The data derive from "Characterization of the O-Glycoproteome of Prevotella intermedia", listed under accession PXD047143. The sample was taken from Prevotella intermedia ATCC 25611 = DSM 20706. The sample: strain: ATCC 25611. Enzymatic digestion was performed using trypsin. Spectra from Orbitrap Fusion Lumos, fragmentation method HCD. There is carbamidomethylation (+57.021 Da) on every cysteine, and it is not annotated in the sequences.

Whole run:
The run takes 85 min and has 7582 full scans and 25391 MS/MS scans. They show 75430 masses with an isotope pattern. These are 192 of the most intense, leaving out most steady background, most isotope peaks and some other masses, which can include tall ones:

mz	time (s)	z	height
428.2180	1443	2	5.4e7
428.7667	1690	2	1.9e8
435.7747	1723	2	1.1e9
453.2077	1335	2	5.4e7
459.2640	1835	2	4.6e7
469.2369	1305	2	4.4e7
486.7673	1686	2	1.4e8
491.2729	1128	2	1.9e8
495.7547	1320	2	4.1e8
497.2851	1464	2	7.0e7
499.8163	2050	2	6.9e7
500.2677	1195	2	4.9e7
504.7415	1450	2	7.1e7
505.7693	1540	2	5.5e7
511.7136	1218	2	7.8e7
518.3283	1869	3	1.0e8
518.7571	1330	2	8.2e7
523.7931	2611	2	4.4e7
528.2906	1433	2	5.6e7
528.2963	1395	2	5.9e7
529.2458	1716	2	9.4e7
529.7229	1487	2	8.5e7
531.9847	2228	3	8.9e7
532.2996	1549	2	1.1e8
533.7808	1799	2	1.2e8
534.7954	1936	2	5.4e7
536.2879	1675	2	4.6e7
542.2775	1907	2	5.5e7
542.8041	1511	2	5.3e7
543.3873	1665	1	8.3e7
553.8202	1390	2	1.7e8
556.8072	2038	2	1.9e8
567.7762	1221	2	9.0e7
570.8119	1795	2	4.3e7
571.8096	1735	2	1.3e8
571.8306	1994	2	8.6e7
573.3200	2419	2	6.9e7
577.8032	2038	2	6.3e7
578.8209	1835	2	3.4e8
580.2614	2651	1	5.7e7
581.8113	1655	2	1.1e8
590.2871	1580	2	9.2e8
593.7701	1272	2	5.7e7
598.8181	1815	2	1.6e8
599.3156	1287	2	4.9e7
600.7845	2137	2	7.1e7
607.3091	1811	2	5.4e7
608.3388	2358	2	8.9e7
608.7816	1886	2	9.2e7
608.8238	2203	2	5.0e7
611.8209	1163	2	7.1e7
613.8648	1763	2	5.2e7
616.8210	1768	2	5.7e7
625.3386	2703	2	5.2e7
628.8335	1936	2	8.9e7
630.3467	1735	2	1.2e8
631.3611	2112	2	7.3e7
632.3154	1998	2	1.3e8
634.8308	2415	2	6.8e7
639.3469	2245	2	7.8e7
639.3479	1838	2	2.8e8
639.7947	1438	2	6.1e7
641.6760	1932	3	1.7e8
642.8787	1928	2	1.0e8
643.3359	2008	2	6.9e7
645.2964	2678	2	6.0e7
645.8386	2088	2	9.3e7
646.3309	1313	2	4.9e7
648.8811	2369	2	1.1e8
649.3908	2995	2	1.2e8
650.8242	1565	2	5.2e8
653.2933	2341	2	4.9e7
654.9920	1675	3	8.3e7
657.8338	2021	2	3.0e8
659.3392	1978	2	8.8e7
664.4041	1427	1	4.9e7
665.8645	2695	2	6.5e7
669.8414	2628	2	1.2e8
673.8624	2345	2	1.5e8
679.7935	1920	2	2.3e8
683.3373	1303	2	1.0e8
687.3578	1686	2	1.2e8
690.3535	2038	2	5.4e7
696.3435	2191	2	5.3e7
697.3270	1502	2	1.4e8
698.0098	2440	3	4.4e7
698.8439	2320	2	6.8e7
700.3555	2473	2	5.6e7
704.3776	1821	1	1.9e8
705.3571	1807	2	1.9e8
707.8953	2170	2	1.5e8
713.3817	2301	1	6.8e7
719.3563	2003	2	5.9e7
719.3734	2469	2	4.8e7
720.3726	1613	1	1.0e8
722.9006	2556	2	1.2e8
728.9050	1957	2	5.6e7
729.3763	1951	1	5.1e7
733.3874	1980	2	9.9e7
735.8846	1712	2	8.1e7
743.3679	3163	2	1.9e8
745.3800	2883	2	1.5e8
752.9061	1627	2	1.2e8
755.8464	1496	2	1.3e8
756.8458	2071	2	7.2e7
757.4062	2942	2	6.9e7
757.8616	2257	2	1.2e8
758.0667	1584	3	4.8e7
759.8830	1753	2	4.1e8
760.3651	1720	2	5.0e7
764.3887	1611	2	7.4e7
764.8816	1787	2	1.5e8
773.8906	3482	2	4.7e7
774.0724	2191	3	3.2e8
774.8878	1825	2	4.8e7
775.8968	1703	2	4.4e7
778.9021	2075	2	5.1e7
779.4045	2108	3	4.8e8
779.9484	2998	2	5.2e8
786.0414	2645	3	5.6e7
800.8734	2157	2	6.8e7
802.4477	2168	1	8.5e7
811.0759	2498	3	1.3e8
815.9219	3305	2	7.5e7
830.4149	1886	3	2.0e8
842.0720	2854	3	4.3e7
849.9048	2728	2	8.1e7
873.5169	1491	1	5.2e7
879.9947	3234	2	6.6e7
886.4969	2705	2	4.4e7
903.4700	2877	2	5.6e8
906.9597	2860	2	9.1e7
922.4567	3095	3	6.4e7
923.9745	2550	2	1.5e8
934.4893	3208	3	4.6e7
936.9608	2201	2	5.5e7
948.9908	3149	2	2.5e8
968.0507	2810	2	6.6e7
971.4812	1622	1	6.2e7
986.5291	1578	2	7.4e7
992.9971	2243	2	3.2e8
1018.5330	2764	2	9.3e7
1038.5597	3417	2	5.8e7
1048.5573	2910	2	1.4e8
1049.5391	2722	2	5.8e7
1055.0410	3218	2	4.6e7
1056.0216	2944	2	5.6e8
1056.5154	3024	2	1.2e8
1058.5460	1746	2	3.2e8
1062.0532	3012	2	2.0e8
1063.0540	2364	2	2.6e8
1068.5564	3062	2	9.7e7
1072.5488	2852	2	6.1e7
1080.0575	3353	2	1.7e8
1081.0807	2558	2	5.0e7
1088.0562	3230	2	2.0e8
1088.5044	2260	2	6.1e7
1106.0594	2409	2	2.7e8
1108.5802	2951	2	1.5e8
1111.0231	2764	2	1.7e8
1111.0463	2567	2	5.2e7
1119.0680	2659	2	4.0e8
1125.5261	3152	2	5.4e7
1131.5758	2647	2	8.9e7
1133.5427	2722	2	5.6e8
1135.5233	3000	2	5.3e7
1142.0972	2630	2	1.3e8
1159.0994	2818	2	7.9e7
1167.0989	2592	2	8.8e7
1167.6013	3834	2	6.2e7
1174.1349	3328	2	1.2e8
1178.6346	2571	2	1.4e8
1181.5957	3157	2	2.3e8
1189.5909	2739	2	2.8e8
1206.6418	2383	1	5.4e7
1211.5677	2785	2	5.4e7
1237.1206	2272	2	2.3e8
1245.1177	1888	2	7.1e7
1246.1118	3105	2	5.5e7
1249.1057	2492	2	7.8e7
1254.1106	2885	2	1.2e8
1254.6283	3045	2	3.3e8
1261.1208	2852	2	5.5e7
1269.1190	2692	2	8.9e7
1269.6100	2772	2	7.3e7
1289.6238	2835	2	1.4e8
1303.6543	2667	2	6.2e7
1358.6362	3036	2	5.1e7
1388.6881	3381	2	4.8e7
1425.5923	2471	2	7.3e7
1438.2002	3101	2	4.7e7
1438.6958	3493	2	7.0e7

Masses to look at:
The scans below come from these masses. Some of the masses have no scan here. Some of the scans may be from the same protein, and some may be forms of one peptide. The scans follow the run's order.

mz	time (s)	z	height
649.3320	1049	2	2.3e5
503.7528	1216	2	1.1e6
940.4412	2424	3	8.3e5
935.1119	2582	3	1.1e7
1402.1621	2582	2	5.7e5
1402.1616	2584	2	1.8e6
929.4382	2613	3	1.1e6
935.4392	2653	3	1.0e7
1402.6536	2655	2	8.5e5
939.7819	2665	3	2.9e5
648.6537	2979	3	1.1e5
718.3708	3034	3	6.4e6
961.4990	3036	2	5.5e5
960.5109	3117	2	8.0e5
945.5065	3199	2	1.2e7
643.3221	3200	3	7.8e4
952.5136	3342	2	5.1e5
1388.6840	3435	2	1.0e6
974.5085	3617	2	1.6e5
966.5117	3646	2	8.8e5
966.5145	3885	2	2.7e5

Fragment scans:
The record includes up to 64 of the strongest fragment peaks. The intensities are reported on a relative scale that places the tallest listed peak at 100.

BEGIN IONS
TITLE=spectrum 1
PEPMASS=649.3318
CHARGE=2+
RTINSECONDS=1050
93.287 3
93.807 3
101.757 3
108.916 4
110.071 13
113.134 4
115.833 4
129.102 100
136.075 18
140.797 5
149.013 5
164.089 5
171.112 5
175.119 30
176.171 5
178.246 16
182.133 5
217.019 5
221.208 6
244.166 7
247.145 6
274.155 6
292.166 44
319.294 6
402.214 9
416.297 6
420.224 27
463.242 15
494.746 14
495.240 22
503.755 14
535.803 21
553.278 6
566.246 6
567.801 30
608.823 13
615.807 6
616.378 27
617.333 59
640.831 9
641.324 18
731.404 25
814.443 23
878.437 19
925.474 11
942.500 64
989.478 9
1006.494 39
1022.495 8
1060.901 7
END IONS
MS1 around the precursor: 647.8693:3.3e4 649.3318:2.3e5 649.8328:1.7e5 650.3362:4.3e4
Proposed sequence: YKQM[Oxidation]DAELKR - confident, 99%
Source protein: DNA-directed RNA polymerase subunit beta (rpoB, A0A2D3LHQ5)
Fragment annotation: 136.075 is immonium Y, 175.119 is y1, 274.155 is b2-H2O, 292.166 is b2, 402.214 is b3-H2O, 416.297 is y3, 420.224 is b3, 494.746 is y8-H2O²⁺, 495.240 is y8-NH3²⁺, 503.755 is y8²⁺, 535.803 is y9-CH4SO²⁺, 567.801 is y9²⁺, 616.378 is y5, 617.333 is precursor-CH4SO²⁺, 731.404 is y6, 814.443 is y7-CH4SO, 878.437 is y7, 942.500 is y8-CH4SO, 989.478 is y8-NH3, 1006.494 is y8

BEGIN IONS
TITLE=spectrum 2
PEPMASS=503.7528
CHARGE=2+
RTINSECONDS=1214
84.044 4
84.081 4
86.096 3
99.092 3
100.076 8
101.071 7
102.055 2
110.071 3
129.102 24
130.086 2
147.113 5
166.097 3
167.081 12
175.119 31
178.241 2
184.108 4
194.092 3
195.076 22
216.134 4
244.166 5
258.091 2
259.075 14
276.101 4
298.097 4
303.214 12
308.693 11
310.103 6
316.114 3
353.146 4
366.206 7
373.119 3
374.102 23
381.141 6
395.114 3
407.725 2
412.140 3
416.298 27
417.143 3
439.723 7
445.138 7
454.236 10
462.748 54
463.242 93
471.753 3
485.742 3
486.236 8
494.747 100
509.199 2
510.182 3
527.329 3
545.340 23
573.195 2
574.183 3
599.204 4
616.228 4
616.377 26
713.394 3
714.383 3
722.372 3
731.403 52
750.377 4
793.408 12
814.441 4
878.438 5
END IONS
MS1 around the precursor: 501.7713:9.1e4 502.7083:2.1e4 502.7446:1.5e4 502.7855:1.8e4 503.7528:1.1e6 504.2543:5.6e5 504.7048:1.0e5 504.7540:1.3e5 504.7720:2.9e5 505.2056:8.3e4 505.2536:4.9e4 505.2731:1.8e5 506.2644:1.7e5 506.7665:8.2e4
Relative to scan 1, the neutral mass is about 291.16 Da lighter. The peaks in common include scan 1's y1, y3, y5, y6 and y7.
Proposed sequence: QM[Oxidation]DAELKR - confident, 99%
Source protein: DNA-directed RNA polymerase subunit beta (rpoB, A0A2D3LHQ5)
Fragment annotation: 84.044 is immonium E-H2O, 84.081 is immonium K-NH3, 86.096 is immonium L/I, 101.071 is a1, 102.055 is immonium E, 175.119 is y1, 258.091 is b2-H2O, 259.075 is b2-NH3, 276.101 is b2, 303.214 is y2, 308.693 is y5²⁺, 316.114 is int. DAE, 366.206 is y6²⁺, 373.119 is b3-H2O, 374.102 is b3-NH3, 407.725 is y7-CH4SO²⁺, 416.298 is y3, 439.723 is y7²⁺, 445.138 is b4-NH3, 471.753 is precursor-CH4SO²⁺, 494.747 is precursor-H2O²⁺, 527.329 is y4-H2O, 545.340 is y4, 573.195 is b5-H2O, 574.183 is b5-NH3, 616.377 is y5, 713.394 is y6-H2O, 714.383 is y6-NH3, 731.403 is y6, 814.441 is y7-CH4SO, 878.438 is y7

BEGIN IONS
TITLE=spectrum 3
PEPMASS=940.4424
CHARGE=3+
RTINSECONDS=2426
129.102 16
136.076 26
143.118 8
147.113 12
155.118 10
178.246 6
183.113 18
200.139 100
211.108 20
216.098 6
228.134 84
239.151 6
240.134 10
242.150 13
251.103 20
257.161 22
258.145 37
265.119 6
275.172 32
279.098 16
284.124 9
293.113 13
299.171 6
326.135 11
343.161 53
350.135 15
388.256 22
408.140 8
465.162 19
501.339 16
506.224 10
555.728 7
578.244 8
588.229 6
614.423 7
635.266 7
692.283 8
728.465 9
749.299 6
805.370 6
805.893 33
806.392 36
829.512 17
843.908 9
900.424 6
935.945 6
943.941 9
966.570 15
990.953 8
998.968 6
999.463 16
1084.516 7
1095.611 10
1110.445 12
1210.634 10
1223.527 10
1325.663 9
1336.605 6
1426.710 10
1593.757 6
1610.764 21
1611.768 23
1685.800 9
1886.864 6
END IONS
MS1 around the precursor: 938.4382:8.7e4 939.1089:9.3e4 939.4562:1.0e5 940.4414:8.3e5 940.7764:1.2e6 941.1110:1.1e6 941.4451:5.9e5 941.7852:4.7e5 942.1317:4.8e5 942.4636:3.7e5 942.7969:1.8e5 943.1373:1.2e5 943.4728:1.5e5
Proposed sequence: NLDYEGIQSNGW[Oxidation]TDDEHTNLLIQK - leaning, 75%
Source protein: DNA-directed RNA polymerase subunit beta (rpoB, A0A2D3LHQ5), if the peptide is right
Fragment annotation: 129.102 is y1-H2O, 136.076 is immonium Y, 147.113 is y1, 200.139 is a2, 211.108 is b2-NH3, 216.098 is int. QS, 228.134 is b2, 242.150 is int. IQ, 251.103 is int. DY-CO, 257.161 is y2-H2O, 258.145 is y2-NH3, 265.119 is int. YE-CO, 275.172 is y2, 279.098 is int. DY, 293.113 is int. YE, 299.171 is int. GIQ, 326.135 is b3-NH3, 343.161 is b3, 350.135 is int. YEG, 388.256 is y3, 408.140 is int. DYE, 465.162 is int. DYEG, 501.339 is y4, 506.224 is b4, 614.423 is y5, 635.266 is b5, 692.283 is b6, 728.465 is y6, 805.370 is b7, 805.893 is y13-H2O²⁺, 806.392 is y13-NH3²⁺, 829.512 is y7, 900.424 is y15²⁺, 943.941 is y16²⁺, 966.570 is y8, 998.968 is y17-H2O²⁺, 999.463 is y17-NH3²⁺, 1084.516 is y19-NH3²⁺, 1095.611 is y9, 1210.634 is y10, 1325.663 is y11, 1426.710 is y12, 1610.764 is y13-H2O, 1611.768 is y13-NH3, 1685.800 is y14, 1886.864 is y16

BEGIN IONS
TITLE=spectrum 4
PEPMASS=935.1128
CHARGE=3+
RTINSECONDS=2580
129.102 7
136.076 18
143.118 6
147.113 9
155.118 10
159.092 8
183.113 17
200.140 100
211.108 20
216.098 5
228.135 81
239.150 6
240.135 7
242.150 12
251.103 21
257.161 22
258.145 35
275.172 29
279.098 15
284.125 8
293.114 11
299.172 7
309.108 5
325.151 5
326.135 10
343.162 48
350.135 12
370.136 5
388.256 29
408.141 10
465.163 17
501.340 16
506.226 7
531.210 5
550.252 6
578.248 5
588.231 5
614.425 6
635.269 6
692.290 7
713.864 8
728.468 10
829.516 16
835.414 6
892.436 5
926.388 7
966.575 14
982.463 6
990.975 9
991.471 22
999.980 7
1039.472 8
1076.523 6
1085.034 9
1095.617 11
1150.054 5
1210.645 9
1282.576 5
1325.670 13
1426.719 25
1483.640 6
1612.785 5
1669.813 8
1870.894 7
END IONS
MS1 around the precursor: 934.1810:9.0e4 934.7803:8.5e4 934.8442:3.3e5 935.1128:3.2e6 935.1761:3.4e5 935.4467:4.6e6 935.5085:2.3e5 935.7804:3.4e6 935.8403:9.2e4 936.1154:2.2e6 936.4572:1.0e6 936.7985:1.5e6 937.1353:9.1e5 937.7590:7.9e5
Proposed sequence: NLDYEGIQSNGWTDDEHTNLLIQK - confident, 99%
Source protein: DNA-directed RNA polymerase subunit beta (rpoB, A0A2D3LHQ5)
Fragment annotation: 129.102 is y1-H2O, 136.076 is immonium Y, 147.113 is y1, 159.092 is immonium W, 200.140 is a2, 211.108 is b2-NH3, 216.098 is int. QS, 228.135 is b2, 242.150 is int. IQ, 251.103 is int. DY-CO, 257.161 is y2-H2O, 258.145 is y2-NH3, 275.172 is y2, 279.098 is int. DY, 293.114 is int. YE, 299.172 is int. GIQ, 325.151 is b3-H2O, 326.135 is b3-NH3, 343.162 is b3, 350.135 is int. YEG, 388.256 is y3, 408.141 is int. DYE, 465.163 is int. DYEG, 501.340 is y4, 506.226 is b4, 614.425 is y5, 635.269 is b5, 692.290 is b6, 713.864 is y12²⁺, 728.468 is y6, 829.516 is y7, 835.414 is y14²⁺, 892.436 is y15²⁺, 966.575 is y8, 990.975 is y17-H2O²⁺, 991.471 is y17-NH3²⁺, 999.980 is y17²⁺, 1076.523 is y19-NH3²⁺, 1085.034 is y19²⁺, 1095.617 is y9, 1210.645 is y10, 1325.670 is y11, 1426.719 is y12, 1669.813 is y14, 1870.894 is y16

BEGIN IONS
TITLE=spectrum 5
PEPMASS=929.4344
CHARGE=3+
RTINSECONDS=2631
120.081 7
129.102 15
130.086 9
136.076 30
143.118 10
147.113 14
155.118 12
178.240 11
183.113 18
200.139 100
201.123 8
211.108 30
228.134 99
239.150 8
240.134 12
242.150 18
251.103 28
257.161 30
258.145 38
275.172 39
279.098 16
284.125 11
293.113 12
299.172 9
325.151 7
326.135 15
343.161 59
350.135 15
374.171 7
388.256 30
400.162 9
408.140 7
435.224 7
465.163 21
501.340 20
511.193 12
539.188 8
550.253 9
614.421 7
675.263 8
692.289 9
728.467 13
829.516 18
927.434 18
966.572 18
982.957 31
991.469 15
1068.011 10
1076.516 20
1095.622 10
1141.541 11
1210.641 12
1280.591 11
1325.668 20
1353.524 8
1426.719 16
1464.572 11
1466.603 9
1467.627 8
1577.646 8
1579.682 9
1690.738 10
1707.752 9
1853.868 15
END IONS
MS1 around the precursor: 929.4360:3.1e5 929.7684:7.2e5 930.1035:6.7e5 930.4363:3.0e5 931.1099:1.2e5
Relative to scan 4, this peptide measures about 17.04 Da lighter. Shared peaks include that scan's y5, y6, y7, y8, y9, y10, y11 and y12. Shifted by that mass, divided by the ion's charge: that scan's y16 to 1853.868, y17²⁺ to 991.469, y19²⁺ to 1076.516.
Proposed sequence: NLDYEGIQSN[Ammonia-loss]GWTDDEHTNLLIQK - leaning, 70%
Source protein: DNA-directed RNA polymerase subunit beta (rpoB, A0A2D3LHQ5), if the peptide is right
Fragment annotation: 129.102 is y1-H2O, 130.086 is y1-NH3, 136.076 is immonium Y, 147.113 is y1, 200.139 is a2, 211.108 is b2-NH3, 228.134 is b2, 242.150 is int. IQ, 251.103 is int. DY-CO, 257.161 is y2-H2O, 258.145 is y2-NH3, 275.172 is y2, 279.098 is int. DY, 293.113 is int. YE, 299.172 is int. GIQ, 325.151 is b3-H2O, 326.135 is b3-NH3, 343.161 is b3, 350.135 is int. YEG, 388.256 is y3, 408.140 is int. DYE, 465.163 is int. DYEG, 501.340 is y4, 614.421 is y5, 675.263 is b6-NH3, 692.289 is b6, 728.467 is y6, 829.516 is y7, 927.434 is y16²⁺, 966.572 is y8, 982.957 is y17-NH3²⁺, 991.469 is y17²⁺, 1068.011 is y19-NH3²⁺, 1076.516 is y19²⁺, 1095.622 is y9, 1210.641 is y10, 1325.668 is y11, 1426.719 is y12, 1853.868 is y16

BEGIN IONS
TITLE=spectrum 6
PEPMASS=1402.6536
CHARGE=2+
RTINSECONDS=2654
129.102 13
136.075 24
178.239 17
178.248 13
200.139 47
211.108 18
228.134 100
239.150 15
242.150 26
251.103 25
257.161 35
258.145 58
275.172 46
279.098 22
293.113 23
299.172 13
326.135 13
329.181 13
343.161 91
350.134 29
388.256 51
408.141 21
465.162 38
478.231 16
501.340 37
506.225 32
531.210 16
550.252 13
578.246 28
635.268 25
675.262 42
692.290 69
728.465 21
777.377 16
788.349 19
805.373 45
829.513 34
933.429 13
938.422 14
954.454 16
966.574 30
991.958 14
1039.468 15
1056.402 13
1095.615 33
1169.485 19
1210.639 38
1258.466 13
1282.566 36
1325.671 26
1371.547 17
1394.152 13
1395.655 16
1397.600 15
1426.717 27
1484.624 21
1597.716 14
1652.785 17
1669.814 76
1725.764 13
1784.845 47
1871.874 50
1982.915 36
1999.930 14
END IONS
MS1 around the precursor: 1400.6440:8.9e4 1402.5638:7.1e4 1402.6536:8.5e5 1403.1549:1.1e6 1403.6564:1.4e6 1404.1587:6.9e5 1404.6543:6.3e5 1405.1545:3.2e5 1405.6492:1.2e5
Compared with scan 4, this peptide measures about 0.98 Da heavier. The peaks in common include scan 4's y6, y7, y8, y9, y10, y11, y12 and y14. Moved by the same mass: scan 4's y16 to 1871.874.
Proposed sequence: NLDYEGIQSN[Deamidated]GWTDDEHTNLLIQK - confident, 99%
Source protein: DNA-directed RNA polymerase subunit beta (rpoB, A0A2D3LHQ5)
Fragment annotation: 129.102 is y1-H2O, 136.075 is immonium Y, 200.139 is a2, 211.108 is b2-NH3, 228.134 is b2, 242.150 is int. IQ, 251.103 is int. DY-CO, 257.161 is y2-H2O, 258.145 is y2-NH3, 275.172 is y2, 279.098 is int. DY, 293.113 is int. YE, 299.172 is int. GIQ, 326.135 is b3-NH3, 329.181 is int. IQS, 343.161 is b3, 350.134 is int. YEG, 388.256 is y3, 408.141 is int. DYE, 465.162 is int. DYEG, 478.231 is a4, 501.340 is y4, 506.225 is b4, 635.268 is b5, 675.262 is b6-NH3, 692.290 is b6, 728.465 is y6, 777.377 is a7, 788.349 is b7-NH3, 805.373 is b7, 829.513 is y7, 933.429 is b8, 966.574 is y8, 991.958 is y17-NH3²⁺, 1095.615 is y9, 1210.639 is y10, 1325.671 is y11, 1394.152 is precursor-NH3²⁺, 1426.717 is y12, 1652.785 is y14-NH3, 1669.814 is y14, 1784.845 is y15, 1871.874 is y16, 1982.915 is y17-NH3, 1999.930 is y17

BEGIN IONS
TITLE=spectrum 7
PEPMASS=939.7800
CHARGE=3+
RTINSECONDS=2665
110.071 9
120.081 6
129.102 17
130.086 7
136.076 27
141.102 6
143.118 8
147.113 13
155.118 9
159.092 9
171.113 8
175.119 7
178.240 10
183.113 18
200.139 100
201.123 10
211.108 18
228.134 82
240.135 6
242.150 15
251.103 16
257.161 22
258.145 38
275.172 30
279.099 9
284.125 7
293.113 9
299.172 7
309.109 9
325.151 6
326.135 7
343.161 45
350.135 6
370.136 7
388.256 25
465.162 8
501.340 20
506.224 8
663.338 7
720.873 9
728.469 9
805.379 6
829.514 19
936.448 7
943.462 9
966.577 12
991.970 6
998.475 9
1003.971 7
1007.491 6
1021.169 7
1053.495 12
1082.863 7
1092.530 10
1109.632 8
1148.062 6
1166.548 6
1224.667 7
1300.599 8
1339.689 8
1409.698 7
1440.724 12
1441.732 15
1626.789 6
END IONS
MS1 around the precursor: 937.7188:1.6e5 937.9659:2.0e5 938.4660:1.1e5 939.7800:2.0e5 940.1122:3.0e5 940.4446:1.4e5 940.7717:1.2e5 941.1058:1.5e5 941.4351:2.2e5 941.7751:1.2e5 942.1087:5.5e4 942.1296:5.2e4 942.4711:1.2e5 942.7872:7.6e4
Relative to scan 4, this peptide measures about 14.00 Da heavier. Recurring here: scan 4's b4, y1, y2, y3, y4, y6, y7 and y8. Shifted by that mass, divided by the ion's charge: that scan's y9 to 1109.632, y10 to 1224.667, y11 to 1339.689, y12 to 1440.724, y12²⁺ to 720.873.
Proposed sequence: NLDYEGIQSNGWTDDE[Methyl]HTNLLIQK - fairly confident, 90%
Source protein: DNA-directed RNA polymerase subunit beta (rpoB, A0A2D3LHQ5)
Fragment annotation: 110.071 is immonium H, 129.102 is y1-H2O, 130.086 is y1-NH3, 136.076 is immonium Y, 143.118 is int. GI-CO, 147.113 is y1, 159.092 is immonium W, 171.113 is int. GI, 200.139 is a2, 211.108 is b2-NH3, 228.134 is b2, 242.150 is int. IQ, 251.103 is int. DY-CO, 257.161 is y2-H2O, 258.145 is y2-NH3, 275.172 is y2, 279.099 is int. DY, 293.113 is int. YE, 299.172 is int. GIQ, 325.151 is b3-H2O, 326.135 is b3-NH3, 343.161 is b3, 350.135 is int. YEG, 388.256 is y3, 465.162 is int. DYEG, 501.340 is y4, 506.224 is b4, 720.873 is y12²⁺, 728.469 is y6, 805.379 is b7, 829.514 is y7, 966.577 is y8, 998.475 is y17-NH3²⁺, 1109.632 is y9, 1148.062 is y20-NH3²⁺, 1224.667 is y10, 1339.689 is y11, 1440.724 is y12, 1441.732 is y12 iso1

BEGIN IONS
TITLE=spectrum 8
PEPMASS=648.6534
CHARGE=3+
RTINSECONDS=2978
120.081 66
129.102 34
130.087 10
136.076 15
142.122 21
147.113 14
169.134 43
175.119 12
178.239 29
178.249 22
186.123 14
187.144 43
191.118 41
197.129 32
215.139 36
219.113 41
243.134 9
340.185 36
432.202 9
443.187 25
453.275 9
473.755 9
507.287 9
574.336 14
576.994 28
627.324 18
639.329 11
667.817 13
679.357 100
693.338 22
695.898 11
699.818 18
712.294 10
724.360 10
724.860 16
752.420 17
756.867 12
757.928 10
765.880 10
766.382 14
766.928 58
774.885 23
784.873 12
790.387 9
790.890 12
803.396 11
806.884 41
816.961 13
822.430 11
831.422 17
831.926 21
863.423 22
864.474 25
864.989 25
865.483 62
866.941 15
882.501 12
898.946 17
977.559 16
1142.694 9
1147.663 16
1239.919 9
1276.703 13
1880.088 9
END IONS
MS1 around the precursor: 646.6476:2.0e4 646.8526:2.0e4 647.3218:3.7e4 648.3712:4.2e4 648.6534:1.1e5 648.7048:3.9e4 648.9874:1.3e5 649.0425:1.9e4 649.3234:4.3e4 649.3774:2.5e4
Proposed sequence: FAITIGDELPSGVLQM[Oxidation]AK plus a calcium ion in place of two protons (+37.947 Da), site not determined - tentative, 40%
Source protein: DNA-directed RNA polymerase subunit beta (rpoB, A0A2D3LHQ5), if the peptide is right
Fragment annotation: 120.081 is immonium F, 129.102 is y1-H2O, 130.087 is y1-NH3, 147.113 is y1, 191.118 is a2, 219.113 is b2, 340.185 is int. ELP, 473.755 is y9²⁺, 627.324 is precursor-CH4SO³⁺, 667.817 is y13-CH4SO²⁺, 699.818 is y13²⁺, 774.885 is y15-CH4SO²⁺, 806.884 is y15²⁺, 831.422 is y16-CH4SO²⁺, 831.926 is y16-CH4SO²⁺ iso1, 863.423 is y16²⁺, 866.941 is y17-CH4SO²⁺, 882.501 is y9-CH4SO, 898.946 is y17²⁺

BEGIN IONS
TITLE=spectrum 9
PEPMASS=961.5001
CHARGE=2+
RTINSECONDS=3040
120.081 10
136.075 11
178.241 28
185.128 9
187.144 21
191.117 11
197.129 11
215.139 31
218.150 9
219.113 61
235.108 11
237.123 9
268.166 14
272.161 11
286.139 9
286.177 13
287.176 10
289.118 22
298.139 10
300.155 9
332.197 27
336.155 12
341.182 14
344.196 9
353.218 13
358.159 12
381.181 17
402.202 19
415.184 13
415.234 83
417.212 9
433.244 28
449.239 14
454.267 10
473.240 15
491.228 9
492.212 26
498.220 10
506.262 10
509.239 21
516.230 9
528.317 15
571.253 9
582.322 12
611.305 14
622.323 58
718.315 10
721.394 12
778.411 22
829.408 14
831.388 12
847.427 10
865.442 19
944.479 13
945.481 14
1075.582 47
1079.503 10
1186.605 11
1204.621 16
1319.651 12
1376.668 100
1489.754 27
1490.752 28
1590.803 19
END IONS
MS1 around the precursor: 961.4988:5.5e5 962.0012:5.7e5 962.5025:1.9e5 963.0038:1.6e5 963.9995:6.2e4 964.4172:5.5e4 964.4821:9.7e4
Proposed sequence: FAITIGDELPSGVLQM[Dioxidation]AK - fairly confident, 90%
Source protein: DNA-directed RNA polymerase subunit beta (rpoB, A0A2D3LHQ5)
Fragment annotation: 120.081 is immonium F, 185.128 is int. AI, 187.144 is int. IT-CO, 191.117 is a2, 197.129 is int. IT-H2O, 215.139 is int. IT, 218.150 is y2, 219.113 is b2, 268.166 is int. AIT-H2O, 272.161 is int. TIG, 286.139 is int. IGD, 286.177 is int. AIT, 332.197 is b3, 341.182 is int. PSGV, 358.159 is int. DEL, 381.181 is y3, 415.184 is int. IGDE, 415.234 is b4-H2O, 433.244 is b4, 454.267 is int. PSGVL, 473.240 is y9-NH3²⁺, 491.228 is y4-H2O, 492.212 is y4-NH3, 509.239 is y4, 528.317 is b5-H2O, 582.322 is int. PSGVLQ, 622.323 is y5, 721.394 is y6, 778.411 is y7, 829.408 is b8-H2O, 847.427 is b8, 865.442 is y8, 944.479 is y9-H2O, 945.481 is y9-H2O iso1, 1075.582 is y10, 1186.605 is y11-H2O, 1204.621 is y11, 1319.651 is y12, 1376.668 is y13, 1489.754 is y14, 1490.752 is y14 iso1, 1590.803 is y15

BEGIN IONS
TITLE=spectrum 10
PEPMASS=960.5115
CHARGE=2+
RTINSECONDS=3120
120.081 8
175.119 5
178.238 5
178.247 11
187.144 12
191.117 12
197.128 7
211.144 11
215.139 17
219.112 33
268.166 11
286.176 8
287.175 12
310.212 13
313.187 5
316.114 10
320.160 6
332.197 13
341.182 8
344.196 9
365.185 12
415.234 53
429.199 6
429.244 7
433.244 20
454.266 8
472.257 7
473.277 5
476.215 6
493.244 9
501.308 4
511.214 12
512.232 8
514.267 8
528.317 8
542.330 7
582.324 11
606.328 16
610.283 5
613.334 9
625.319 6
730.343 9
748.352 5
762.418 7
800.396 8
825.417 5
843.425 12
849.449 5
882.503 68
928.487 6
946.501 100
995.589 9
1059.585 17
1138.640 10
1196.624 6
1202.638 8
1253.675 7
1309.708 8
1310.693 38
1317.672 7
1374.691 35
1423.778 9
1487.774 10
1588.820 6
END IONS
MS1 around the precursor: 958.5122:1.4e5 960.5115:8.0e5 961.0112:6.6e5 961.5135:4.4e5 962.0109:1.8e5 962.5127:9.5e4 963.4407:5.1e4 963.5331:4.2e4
Relative to scan 9, the neutral mass is about 1.98 Da lighter. The peaks in common include that scan's b2, b3 and b4. Shifted by that mass: that scan's y11 to 1202.638, y12 to 1317.672, y13 to 1374.691, y14 to 1487.774, y15 to 1588.820.
Proposed sequence: FAITIGDE[Methyl]LPSGVLQM[Oxidation]AK - fairly confident, 85%
Source protein: DNA-directed RNA polymerase subunit beta (rpoB, A0A2D3LHQ5)
Fragment annotation: 120.081 is immonium F, 187.144 is int. IT-CO, 191.117 is a2, 197.128 is int. IT-H2O, 211.144 is int. LP, 215.139 is int. IT, 219.112 is b2, 268.166 is int. AIT-H2O, 286.176 is int. AIT, 316.114 is int. GDE[Methyl], 332.197 is b3, 341.182 is int. PSGV, 365.185 is y3, 415.234 is b4-H2O, 429.199 is int. IGDE[Methyl], 429.244 is y4-CH4SO, 433.244 is b4, 454.266 is int. PSGVL, 476.215 is y4-NH3, 493.244 is y4, 528.317 is b5-H2O, 542.330 is y5-CH4SO, 582.324 is int. PSGVLQ, 606.328 is y5, 762.418 is y7, 843.425 is b8-H2O, 849.449 is y8, 882.503 is y9-CH4SO, 928.487 is y9-H2O, 946.501 is y9, 995.589 is y10-CH4SO, 1059.585 is y10, 1138.640 is y11-CH4SO, 1202.638 is y11, 1253.675 is y12-CH4SO, 1310.693 is y13-CH4SO, 1317.672 is y12, 1374.691 is y13, 1423.778 is y14-CH4SO, 1487.774 is y14, 1588.820 is y15

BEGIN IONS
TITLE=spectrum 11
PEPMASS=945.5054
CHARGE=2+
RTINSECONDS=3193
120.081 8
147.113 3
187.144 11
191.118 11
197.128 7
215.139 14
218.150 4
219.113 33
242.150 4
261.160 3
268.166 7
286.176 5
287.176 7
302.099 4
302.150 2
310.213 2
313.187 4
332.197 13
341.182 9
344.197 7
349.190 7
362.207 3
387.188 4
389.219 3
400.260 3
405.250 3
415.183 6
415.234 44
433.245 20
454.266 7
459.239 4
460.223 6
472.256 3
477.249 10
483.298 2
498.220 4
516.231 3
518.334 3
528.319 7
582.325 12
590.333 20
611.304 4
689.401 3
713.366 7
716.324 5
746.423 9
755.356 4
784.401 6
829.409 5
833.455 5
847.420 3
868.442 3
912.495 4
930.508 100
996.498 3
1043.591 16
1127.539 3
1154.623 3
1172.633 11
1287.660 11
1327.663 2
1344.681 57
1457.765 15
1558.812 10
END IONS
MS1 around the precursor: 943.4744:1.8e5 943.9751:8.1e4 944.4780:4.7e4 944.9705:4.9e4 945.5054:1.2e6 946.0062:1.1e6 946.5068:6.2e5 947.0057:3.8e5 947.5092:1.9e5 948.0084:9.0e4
Against scan 9, this peptide measures about 31.99 Da lighter. Shared peaks include that scan's b2, b3, b4, b8 and y2. Shifted by that mass: that scan's y3 to 349.190, y4 to 477.249, y5 to 590.333, y6 to 689.401, y7 to 746.423.
Proposed sequence: FAITIGDELPSGVLQMAK - confident, 99%
Source protein: DNA-directed RNA polymerase subunit beta (rpoB, A0A2D3LHQ5)
Fragment annotation: 120.081 is immonium F, 147.113 is y1, 187.144 is int. IT-CO, 191.118 is a2, 197.128 is int. IT-H2O, 215.139 is int. IT, 218.150 is y2, 219.113 is b2, 242.150 is int. LQ, 268.166 is int. AIT-H2O, 286.176 is int. AIT, 302.099 is int. GDE, 332.197 is b3, 341.182 is int. PSGV, 349.190 is y3, 387.188 is int. TIGD, 405.250 is a4, 415.183 is int. IGDE, 415.234 is b4-H2O, 433.245 is b4, 454.266 is int. PSGVL, 459.239 is y4-H2O, 460.223 is y4-NH3, 472.256 is int. VLQM, 477.249 is y4, 528.319 is b5-H2O, 582.325 is int. PSGVLQ, 590.333 is y5, 689.401 is y6, 746.423 is y7, 829.409 is b8-H2O, 833.455 is y8, 847.420 is b8, 912.495 is y9-H2O, 930.508 is y9, 1043.591 is y10, 1154.623 is y11-H2O, 1172.633 is y11, 1287.660 is y12, 1327.663 is y13-NH3, 1344.681 is y13, 1457.765 is y14, 1558.812 is y15

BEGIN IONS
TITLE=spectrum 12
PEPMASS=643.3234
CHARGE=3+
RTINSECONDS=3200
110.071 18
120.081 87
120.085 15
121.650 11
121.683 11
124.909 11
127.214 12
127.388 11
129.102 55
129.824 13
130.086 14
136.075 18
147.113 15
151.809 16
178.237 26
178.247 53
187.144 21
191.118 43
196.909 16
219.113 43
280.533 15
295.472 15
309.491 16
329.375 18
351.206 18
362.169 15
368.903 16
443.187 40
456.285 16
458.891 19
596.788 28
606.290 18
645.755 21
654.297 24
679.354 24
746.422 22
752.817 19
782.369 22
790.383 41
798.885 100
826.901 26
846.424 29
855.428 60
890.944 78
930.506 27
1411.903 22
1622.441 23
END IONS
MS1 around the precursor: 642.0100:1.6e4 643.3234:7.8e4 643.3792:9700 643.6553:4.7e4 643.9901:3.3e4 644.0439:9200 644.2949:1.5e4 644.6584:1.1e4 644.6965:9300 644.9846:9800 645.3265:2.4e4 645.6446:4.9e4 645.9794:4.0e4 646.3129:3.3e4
Proposed sequence: FAITIGDELPSGVLQMAK plus a calcium ion in place of two protons (+37.947 Da), site not determined - tentative, 40%
Source protein: DNA-directed RNA polymerase subunit beta (rpoB, A0A2D3LHQ5), if the peptide is right
Fragment annotation: 120.081 is immonium F, 129.102 is y1-H2O, 130.086 is y1-NH3, 147.113 is y1, 191.118 is a2, 219.113 is b2, 654.297 is y12-H2O²⁺, 746.422 is y7, 798.885 is y15²⁺, 846.424 is y16-H2O²⁺, 855.428 is y16²⁺, 890.944 is y17²⁺, 930.506 is y9

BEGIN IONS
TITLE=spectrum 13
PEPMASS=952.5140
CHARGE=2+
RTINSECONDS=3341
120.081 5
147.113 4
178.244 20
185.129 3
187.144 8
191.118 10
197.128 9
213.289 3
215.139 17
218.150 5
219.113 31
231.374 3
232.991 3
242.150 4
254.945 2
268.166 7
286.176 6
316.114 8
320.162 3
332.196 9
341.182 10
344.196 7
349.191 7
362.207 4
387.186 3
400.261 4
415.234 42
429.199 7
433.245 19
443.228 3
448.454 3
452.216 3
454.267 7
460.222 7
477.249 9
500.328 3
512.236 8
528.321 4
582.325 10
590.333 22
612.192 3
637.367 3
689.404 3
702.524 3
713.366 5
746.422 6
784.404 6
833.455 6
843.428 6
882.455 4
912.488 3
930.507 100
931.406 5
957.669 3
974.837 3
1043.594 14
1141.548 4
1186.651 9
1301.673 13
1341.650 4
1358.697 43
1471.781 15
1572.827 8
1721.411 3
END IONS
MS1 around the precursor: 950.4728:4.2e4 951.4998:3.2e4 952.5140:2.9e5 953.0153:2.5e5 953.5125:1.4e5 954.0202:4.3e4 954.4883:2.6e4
Against scan 11, this peptide measures about 14.02 Da heavier. Recurring here: scan 11's y3, y4, y5, y6, y7, y8, y9 and y10. Shifted by that mass: that scan's y11 to 1186.651, y12 to 1301.673, y13 to 1358.697, y14 to 1471.781, y15 to 1572.827.
Proposed sequence: FAITIGDE[Methyl]LPSGVLQMAK - fairly confident, 90%
Source protein: DNA-directed RNA polymerase subunit beta (rpoB, A0A2D3LHQ5)
Fragment annotation: 120.081 is immonium F, 147.113 is y1, 185.129 is int. AI, 187.144 is int. IT-CO, 191.118 is a2, 197.128 is int. IT-H2O, 215.139 is int. IT, 218.150 is y2, 219.113 is b2, 242.150 is int. LQ, 268.166 is int. AIT-H2O, 286.176 is int. AIT, 316.114 is int. GDE[Methyl], 332.196 is b3, 341.182 is int. PSGV, 349.191 is y3, 387.186 is int. TIGD, 415.234 is b4-H2O, 429.199 is int. IGDE[Methyl], 433.245 is b4, 454.267 is int. PSGVL, 460.222 is y4-NH3, 477.249 is y4, 528.321 is b5-H2O, 582.325 is int. PSGVLQ, 590.333 is y5, 689.404 is y6, 746.422 is y7, 833.455 is y8, 843.428 is b8-H2O, 912.488 is y9-H2O, 930.507 is y9, 1043.594 is y10, 1186.651 is y11, 1301.673 is y12, 1358.697 is y13, 1471.781 is y14, 1572.827 is y15

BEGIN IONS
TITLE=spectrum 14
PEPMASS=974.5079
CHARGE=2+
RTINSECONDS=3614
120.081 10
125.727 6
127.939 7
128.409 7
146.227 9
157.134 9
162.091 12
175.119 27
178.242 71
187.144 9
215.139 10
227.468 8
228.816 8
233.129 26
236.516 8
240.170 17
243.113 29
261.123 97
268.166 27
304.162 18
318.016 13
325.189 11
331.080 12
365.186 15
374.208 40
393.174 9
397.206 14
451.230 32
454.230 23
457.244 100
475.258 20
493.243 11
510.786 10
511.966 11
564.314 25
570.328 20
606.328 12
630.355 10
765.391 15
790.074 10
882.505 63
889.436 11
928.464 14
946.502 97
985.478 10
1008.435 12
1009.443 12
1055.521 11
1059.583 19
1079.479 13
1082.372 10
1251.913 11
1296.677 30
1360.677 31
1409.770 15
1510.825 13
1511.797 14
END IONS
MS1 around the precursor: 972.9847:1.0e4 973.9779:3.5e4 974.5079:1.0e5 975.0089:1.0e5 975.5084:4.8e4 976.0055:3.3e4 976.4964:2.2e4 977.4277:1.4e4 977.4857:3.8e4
Relative to scan 10, this peptide measures about 27.99 Da heavier. The peaks in common include scan 10's y3, y4, y5, y9 and y10.
Proposed sequence: [Acetyl]-FAITIGDELPSGVLQM[Oxidation]AK - fairly confident, 90%
Source protein: DNA-directed RNA polymerase subunit beta (rpoB, A0A2D3LHQ5)
Fragment annotation: 120.081 is immonium F, 162.091 is a1, 187.144 is int. IT-CO, 215.139 is int. IT, 233.129 is a2, 243.113 is b2-H2O, 261.123 is b2, 365.186 is y3, 374.208 is b3, 457.244 is b4-H2O, 475.258 is b4, 493.243 is y4, 570.328 is b5-H2O, 606.328 is y5, 882.505 is y9-CH4SO, 889.436 is b8, 946.502 is y9, 1059.583 is y10, 1296.677 is y13-CH4SO, 1360.677 is y13, 1409.770 is y14-CH4SO

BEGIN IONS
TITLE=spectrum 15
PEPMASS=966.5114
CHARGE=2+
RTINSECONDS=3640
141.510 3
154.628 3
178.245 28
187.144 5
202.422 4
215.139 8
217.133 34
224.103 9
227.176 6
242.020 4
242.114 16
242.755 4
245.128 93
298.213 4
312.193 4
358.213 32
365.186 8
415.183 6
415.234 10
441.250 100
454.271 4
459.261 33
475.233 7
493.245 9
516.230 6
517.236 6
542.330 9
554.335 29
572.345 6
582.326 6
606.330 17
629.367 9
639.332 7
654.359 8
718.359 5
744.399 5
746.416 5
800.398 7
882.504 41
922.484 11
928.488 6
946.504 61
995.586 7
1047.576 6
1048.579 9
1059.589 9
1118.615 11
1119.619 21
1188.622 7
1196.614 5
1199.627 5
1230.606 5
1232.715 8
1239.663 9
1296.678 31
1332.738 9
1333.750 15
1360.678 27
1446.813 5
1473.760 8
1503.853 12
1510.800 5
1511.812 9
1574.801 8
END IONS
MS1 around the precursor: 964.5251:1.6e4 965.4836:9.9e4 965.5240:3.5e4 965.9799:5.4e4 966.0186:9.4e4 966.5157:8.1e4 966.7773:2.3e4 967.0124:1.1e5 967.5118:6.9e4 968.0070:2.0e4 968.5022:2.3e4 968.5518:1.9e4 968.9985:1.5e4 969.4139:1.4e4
Compared with scan 10, the neutral mass is about 12.00 Da heavier. Recurring here: scan 10's y3, y4, y5, y9 and y10.
Proposed sequence: [Delta:H(2)C(2)]-FAITIGDELPSGVLQM[Oxidation]AK - fairly confident, 90%
Source protein: DNA-directed RNA polymerase subunit beta (rpoB, A0A2D3LHQ5)
Fragment annotation: 187.144 is int. IT-CO, 215.139 is int. IT, 217.133 is a2, 224.103 is int. PSG-H2O, 242.114 is int. PSG, 245.128 is b2, 358.213 is b3, 365.186 is y3, 415.183 is int. IGDE, 441.250 is b4-H2O, 459.261 is b4, 475.233 is y4-H2O, 493.245 is y4, 542.330 is y5-CH4SO, 554.335 is b5-H2O, 572.345 is b5, 582.326 is int. PSGVLQ, 606.330 is y5, 629.367 is b6, 744.399 is b7, 882.504 is y9-CH4SO, 928.488 is y9-H2O, 946.504 is y9, 995.586 is y10-CH4SO, 1059.589 is y10, 1188.622 is y11, 1239.663 is y12-CH4SO, 1296.678 is y13-CH4SO, 1360.678 is y13, 1473.760 is y14, 1574.801 is y15

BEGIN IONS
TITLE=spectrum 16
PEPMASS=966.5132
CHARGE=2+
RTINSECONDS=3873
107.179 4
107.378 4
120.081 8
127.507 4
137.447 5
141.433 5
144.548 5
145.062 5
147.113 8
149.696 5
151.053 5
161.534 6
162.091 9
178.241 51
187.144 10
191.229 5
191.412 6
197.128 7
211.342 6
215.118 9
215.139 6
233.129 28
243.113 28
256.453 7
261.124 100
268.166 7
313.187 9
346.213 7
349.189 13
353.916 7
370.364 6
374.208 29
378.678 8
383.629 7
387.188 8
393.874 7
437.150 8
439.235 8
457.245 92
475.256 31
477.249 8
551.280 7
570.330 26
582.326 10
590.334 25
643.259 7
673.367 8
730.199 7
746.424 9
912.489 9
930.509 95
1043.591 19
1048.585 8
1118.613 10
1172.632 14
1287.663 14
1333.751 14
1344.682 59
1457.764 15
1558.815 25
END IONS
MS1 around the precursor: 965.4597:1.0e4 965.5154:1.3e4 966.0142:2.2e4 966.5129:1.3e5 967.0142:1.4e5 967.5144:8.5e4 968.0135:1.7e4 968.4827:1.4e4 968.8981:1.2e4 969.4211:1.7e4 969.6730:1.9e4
Against scan 14, the neutral mass is about 15.99 Da lighter. Shared peaks include scan 14's b2, b3 and b4. Shifted by that mass: scan 14's y3 to 349.189, y4 to 477.249, y5 to 590.334, y9 to 930.509, y10 to 1043.591.
Proposed sequence: [Acetyl]-FAITIGDELPSGVLQMAK - leaning, 80%
Source protein: DNA-directed RNA polymerase subunit beta (rpoB, A0A2D3LHQ5), if the peptide is right
Fragment annotation: 120.081 is immonium F, 145.062 is int. SG, 147.113 is y1, 162.091 is a1, 187.144 is int. IT-CO, 197.128 is int. IT-H2O, 215.139 is int. IT, 233.129 is a2, 243.113 is b2-H2O, 261.124 is b2, 346.213 is a3, 349.189 is y3, 374.208 is b3, 387.188 is int. TIGD, 457.245 is b4-H2O, 475.256 is b4, 477.249 is y4, 570.330 is b5-H2O, 582.326 is int. PSGVLQ, 590.334 is y5, 746.424 is y7, 912.489 is y9-H2O, 930.509 is y9, 1043.591 is y10, 1172.632 is y11, 1287.663 is y12, 1344.682 is y13, 1457.764 is y14, 1558.815 is y15

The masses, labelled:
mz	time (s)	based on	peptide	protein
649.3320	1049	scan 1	YKQM[Oxidation]DAELKR	rpoB
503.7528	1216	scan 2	QM[Oxidation]DAELKR	rpoB
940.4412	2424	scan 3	NLDYEGIQSNGW[Oxidation]TDDEHTNLLIQK (uncertain)	rpoB, if the peptide is right
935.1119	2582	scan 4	NLDYEGIQSNGWTDDEHTNLLIQK	rpoB
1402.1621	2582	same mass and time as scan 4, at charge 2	NLDYEGIQSNGWTDDEHTNLLIQK	rpoB
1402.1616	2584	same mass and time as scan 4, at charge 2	NLDYEGIQSNGWTDDEHTNLLIQK	rpoB
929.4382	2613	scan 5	NLDYEGIQSN[Ammonia-loss]GWTDDEHTNLLIQK (uncertain)	rpoB, if the peptide is right
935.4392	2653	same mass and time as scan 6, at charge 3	NLDYEGIQSN[Deamidated]GWTDDEHTNLLIQK	rpoB
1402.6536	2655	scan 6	NLDYEGIQSN[Deamidated]GWTDDEHTNLLIQK	rpoB
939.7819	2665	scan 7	NLDYEGIQSNGWTDDE[Methyl]HTNLLIQK	rpoB
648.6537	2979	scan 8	FAITIGDELPSGVLQM[Oxidation]AK with a calcium ion in place of two protons (+37.947 Da); the site is not settled (only a guess)	rpoB, if the peptide is right
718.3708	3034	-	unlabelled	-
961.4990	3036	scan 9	FAITIGDELPSGVLQM[Dioxidation]AK	rpoB
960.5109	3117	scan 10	FAITIGDE[Methyl]LPSGVLQM[Oxidation]AK	rpoB
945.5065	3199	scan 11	FAITIGDELPSGVLQMAK	rpoB
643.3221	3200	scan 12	FAITIGDELPSGVLQMAK with a calcium ion in place of two protons (+37.947 Da); the site is not settled (only a guess)	rpoB, if the peptide is right
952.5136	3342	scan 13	FAITIGDE[Methyl]LPSGVLQMAK	rpoB
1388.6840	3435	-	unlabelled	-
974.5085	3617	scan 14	[Acetyl]-FAITIGDELPSGVLQM[Oxidation]AK	rpoB
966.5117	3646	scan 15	[Delta:H(2)C(2)]-FAITIGDELPSGVLQM[Oxidation]AK	rpoB
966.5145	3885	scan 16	[Acetyl]-FAITIGDELPSGVLQMAK (uncertain)	rpoB, if the peptide is right

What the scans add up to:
- Scans 1, 2, 4, 6, 7, 9, 10, 11, 13, 14 and 15: 4 peptides of DNA-directed RNA polymerase subunit beta (rpoB, A0A2D3LHQ5). These scans cover residues 973-996, 1005-1014 and 1017-1034 of its 1269 residues. Scans 3, 5, 8, 12 and 16 may belong here too.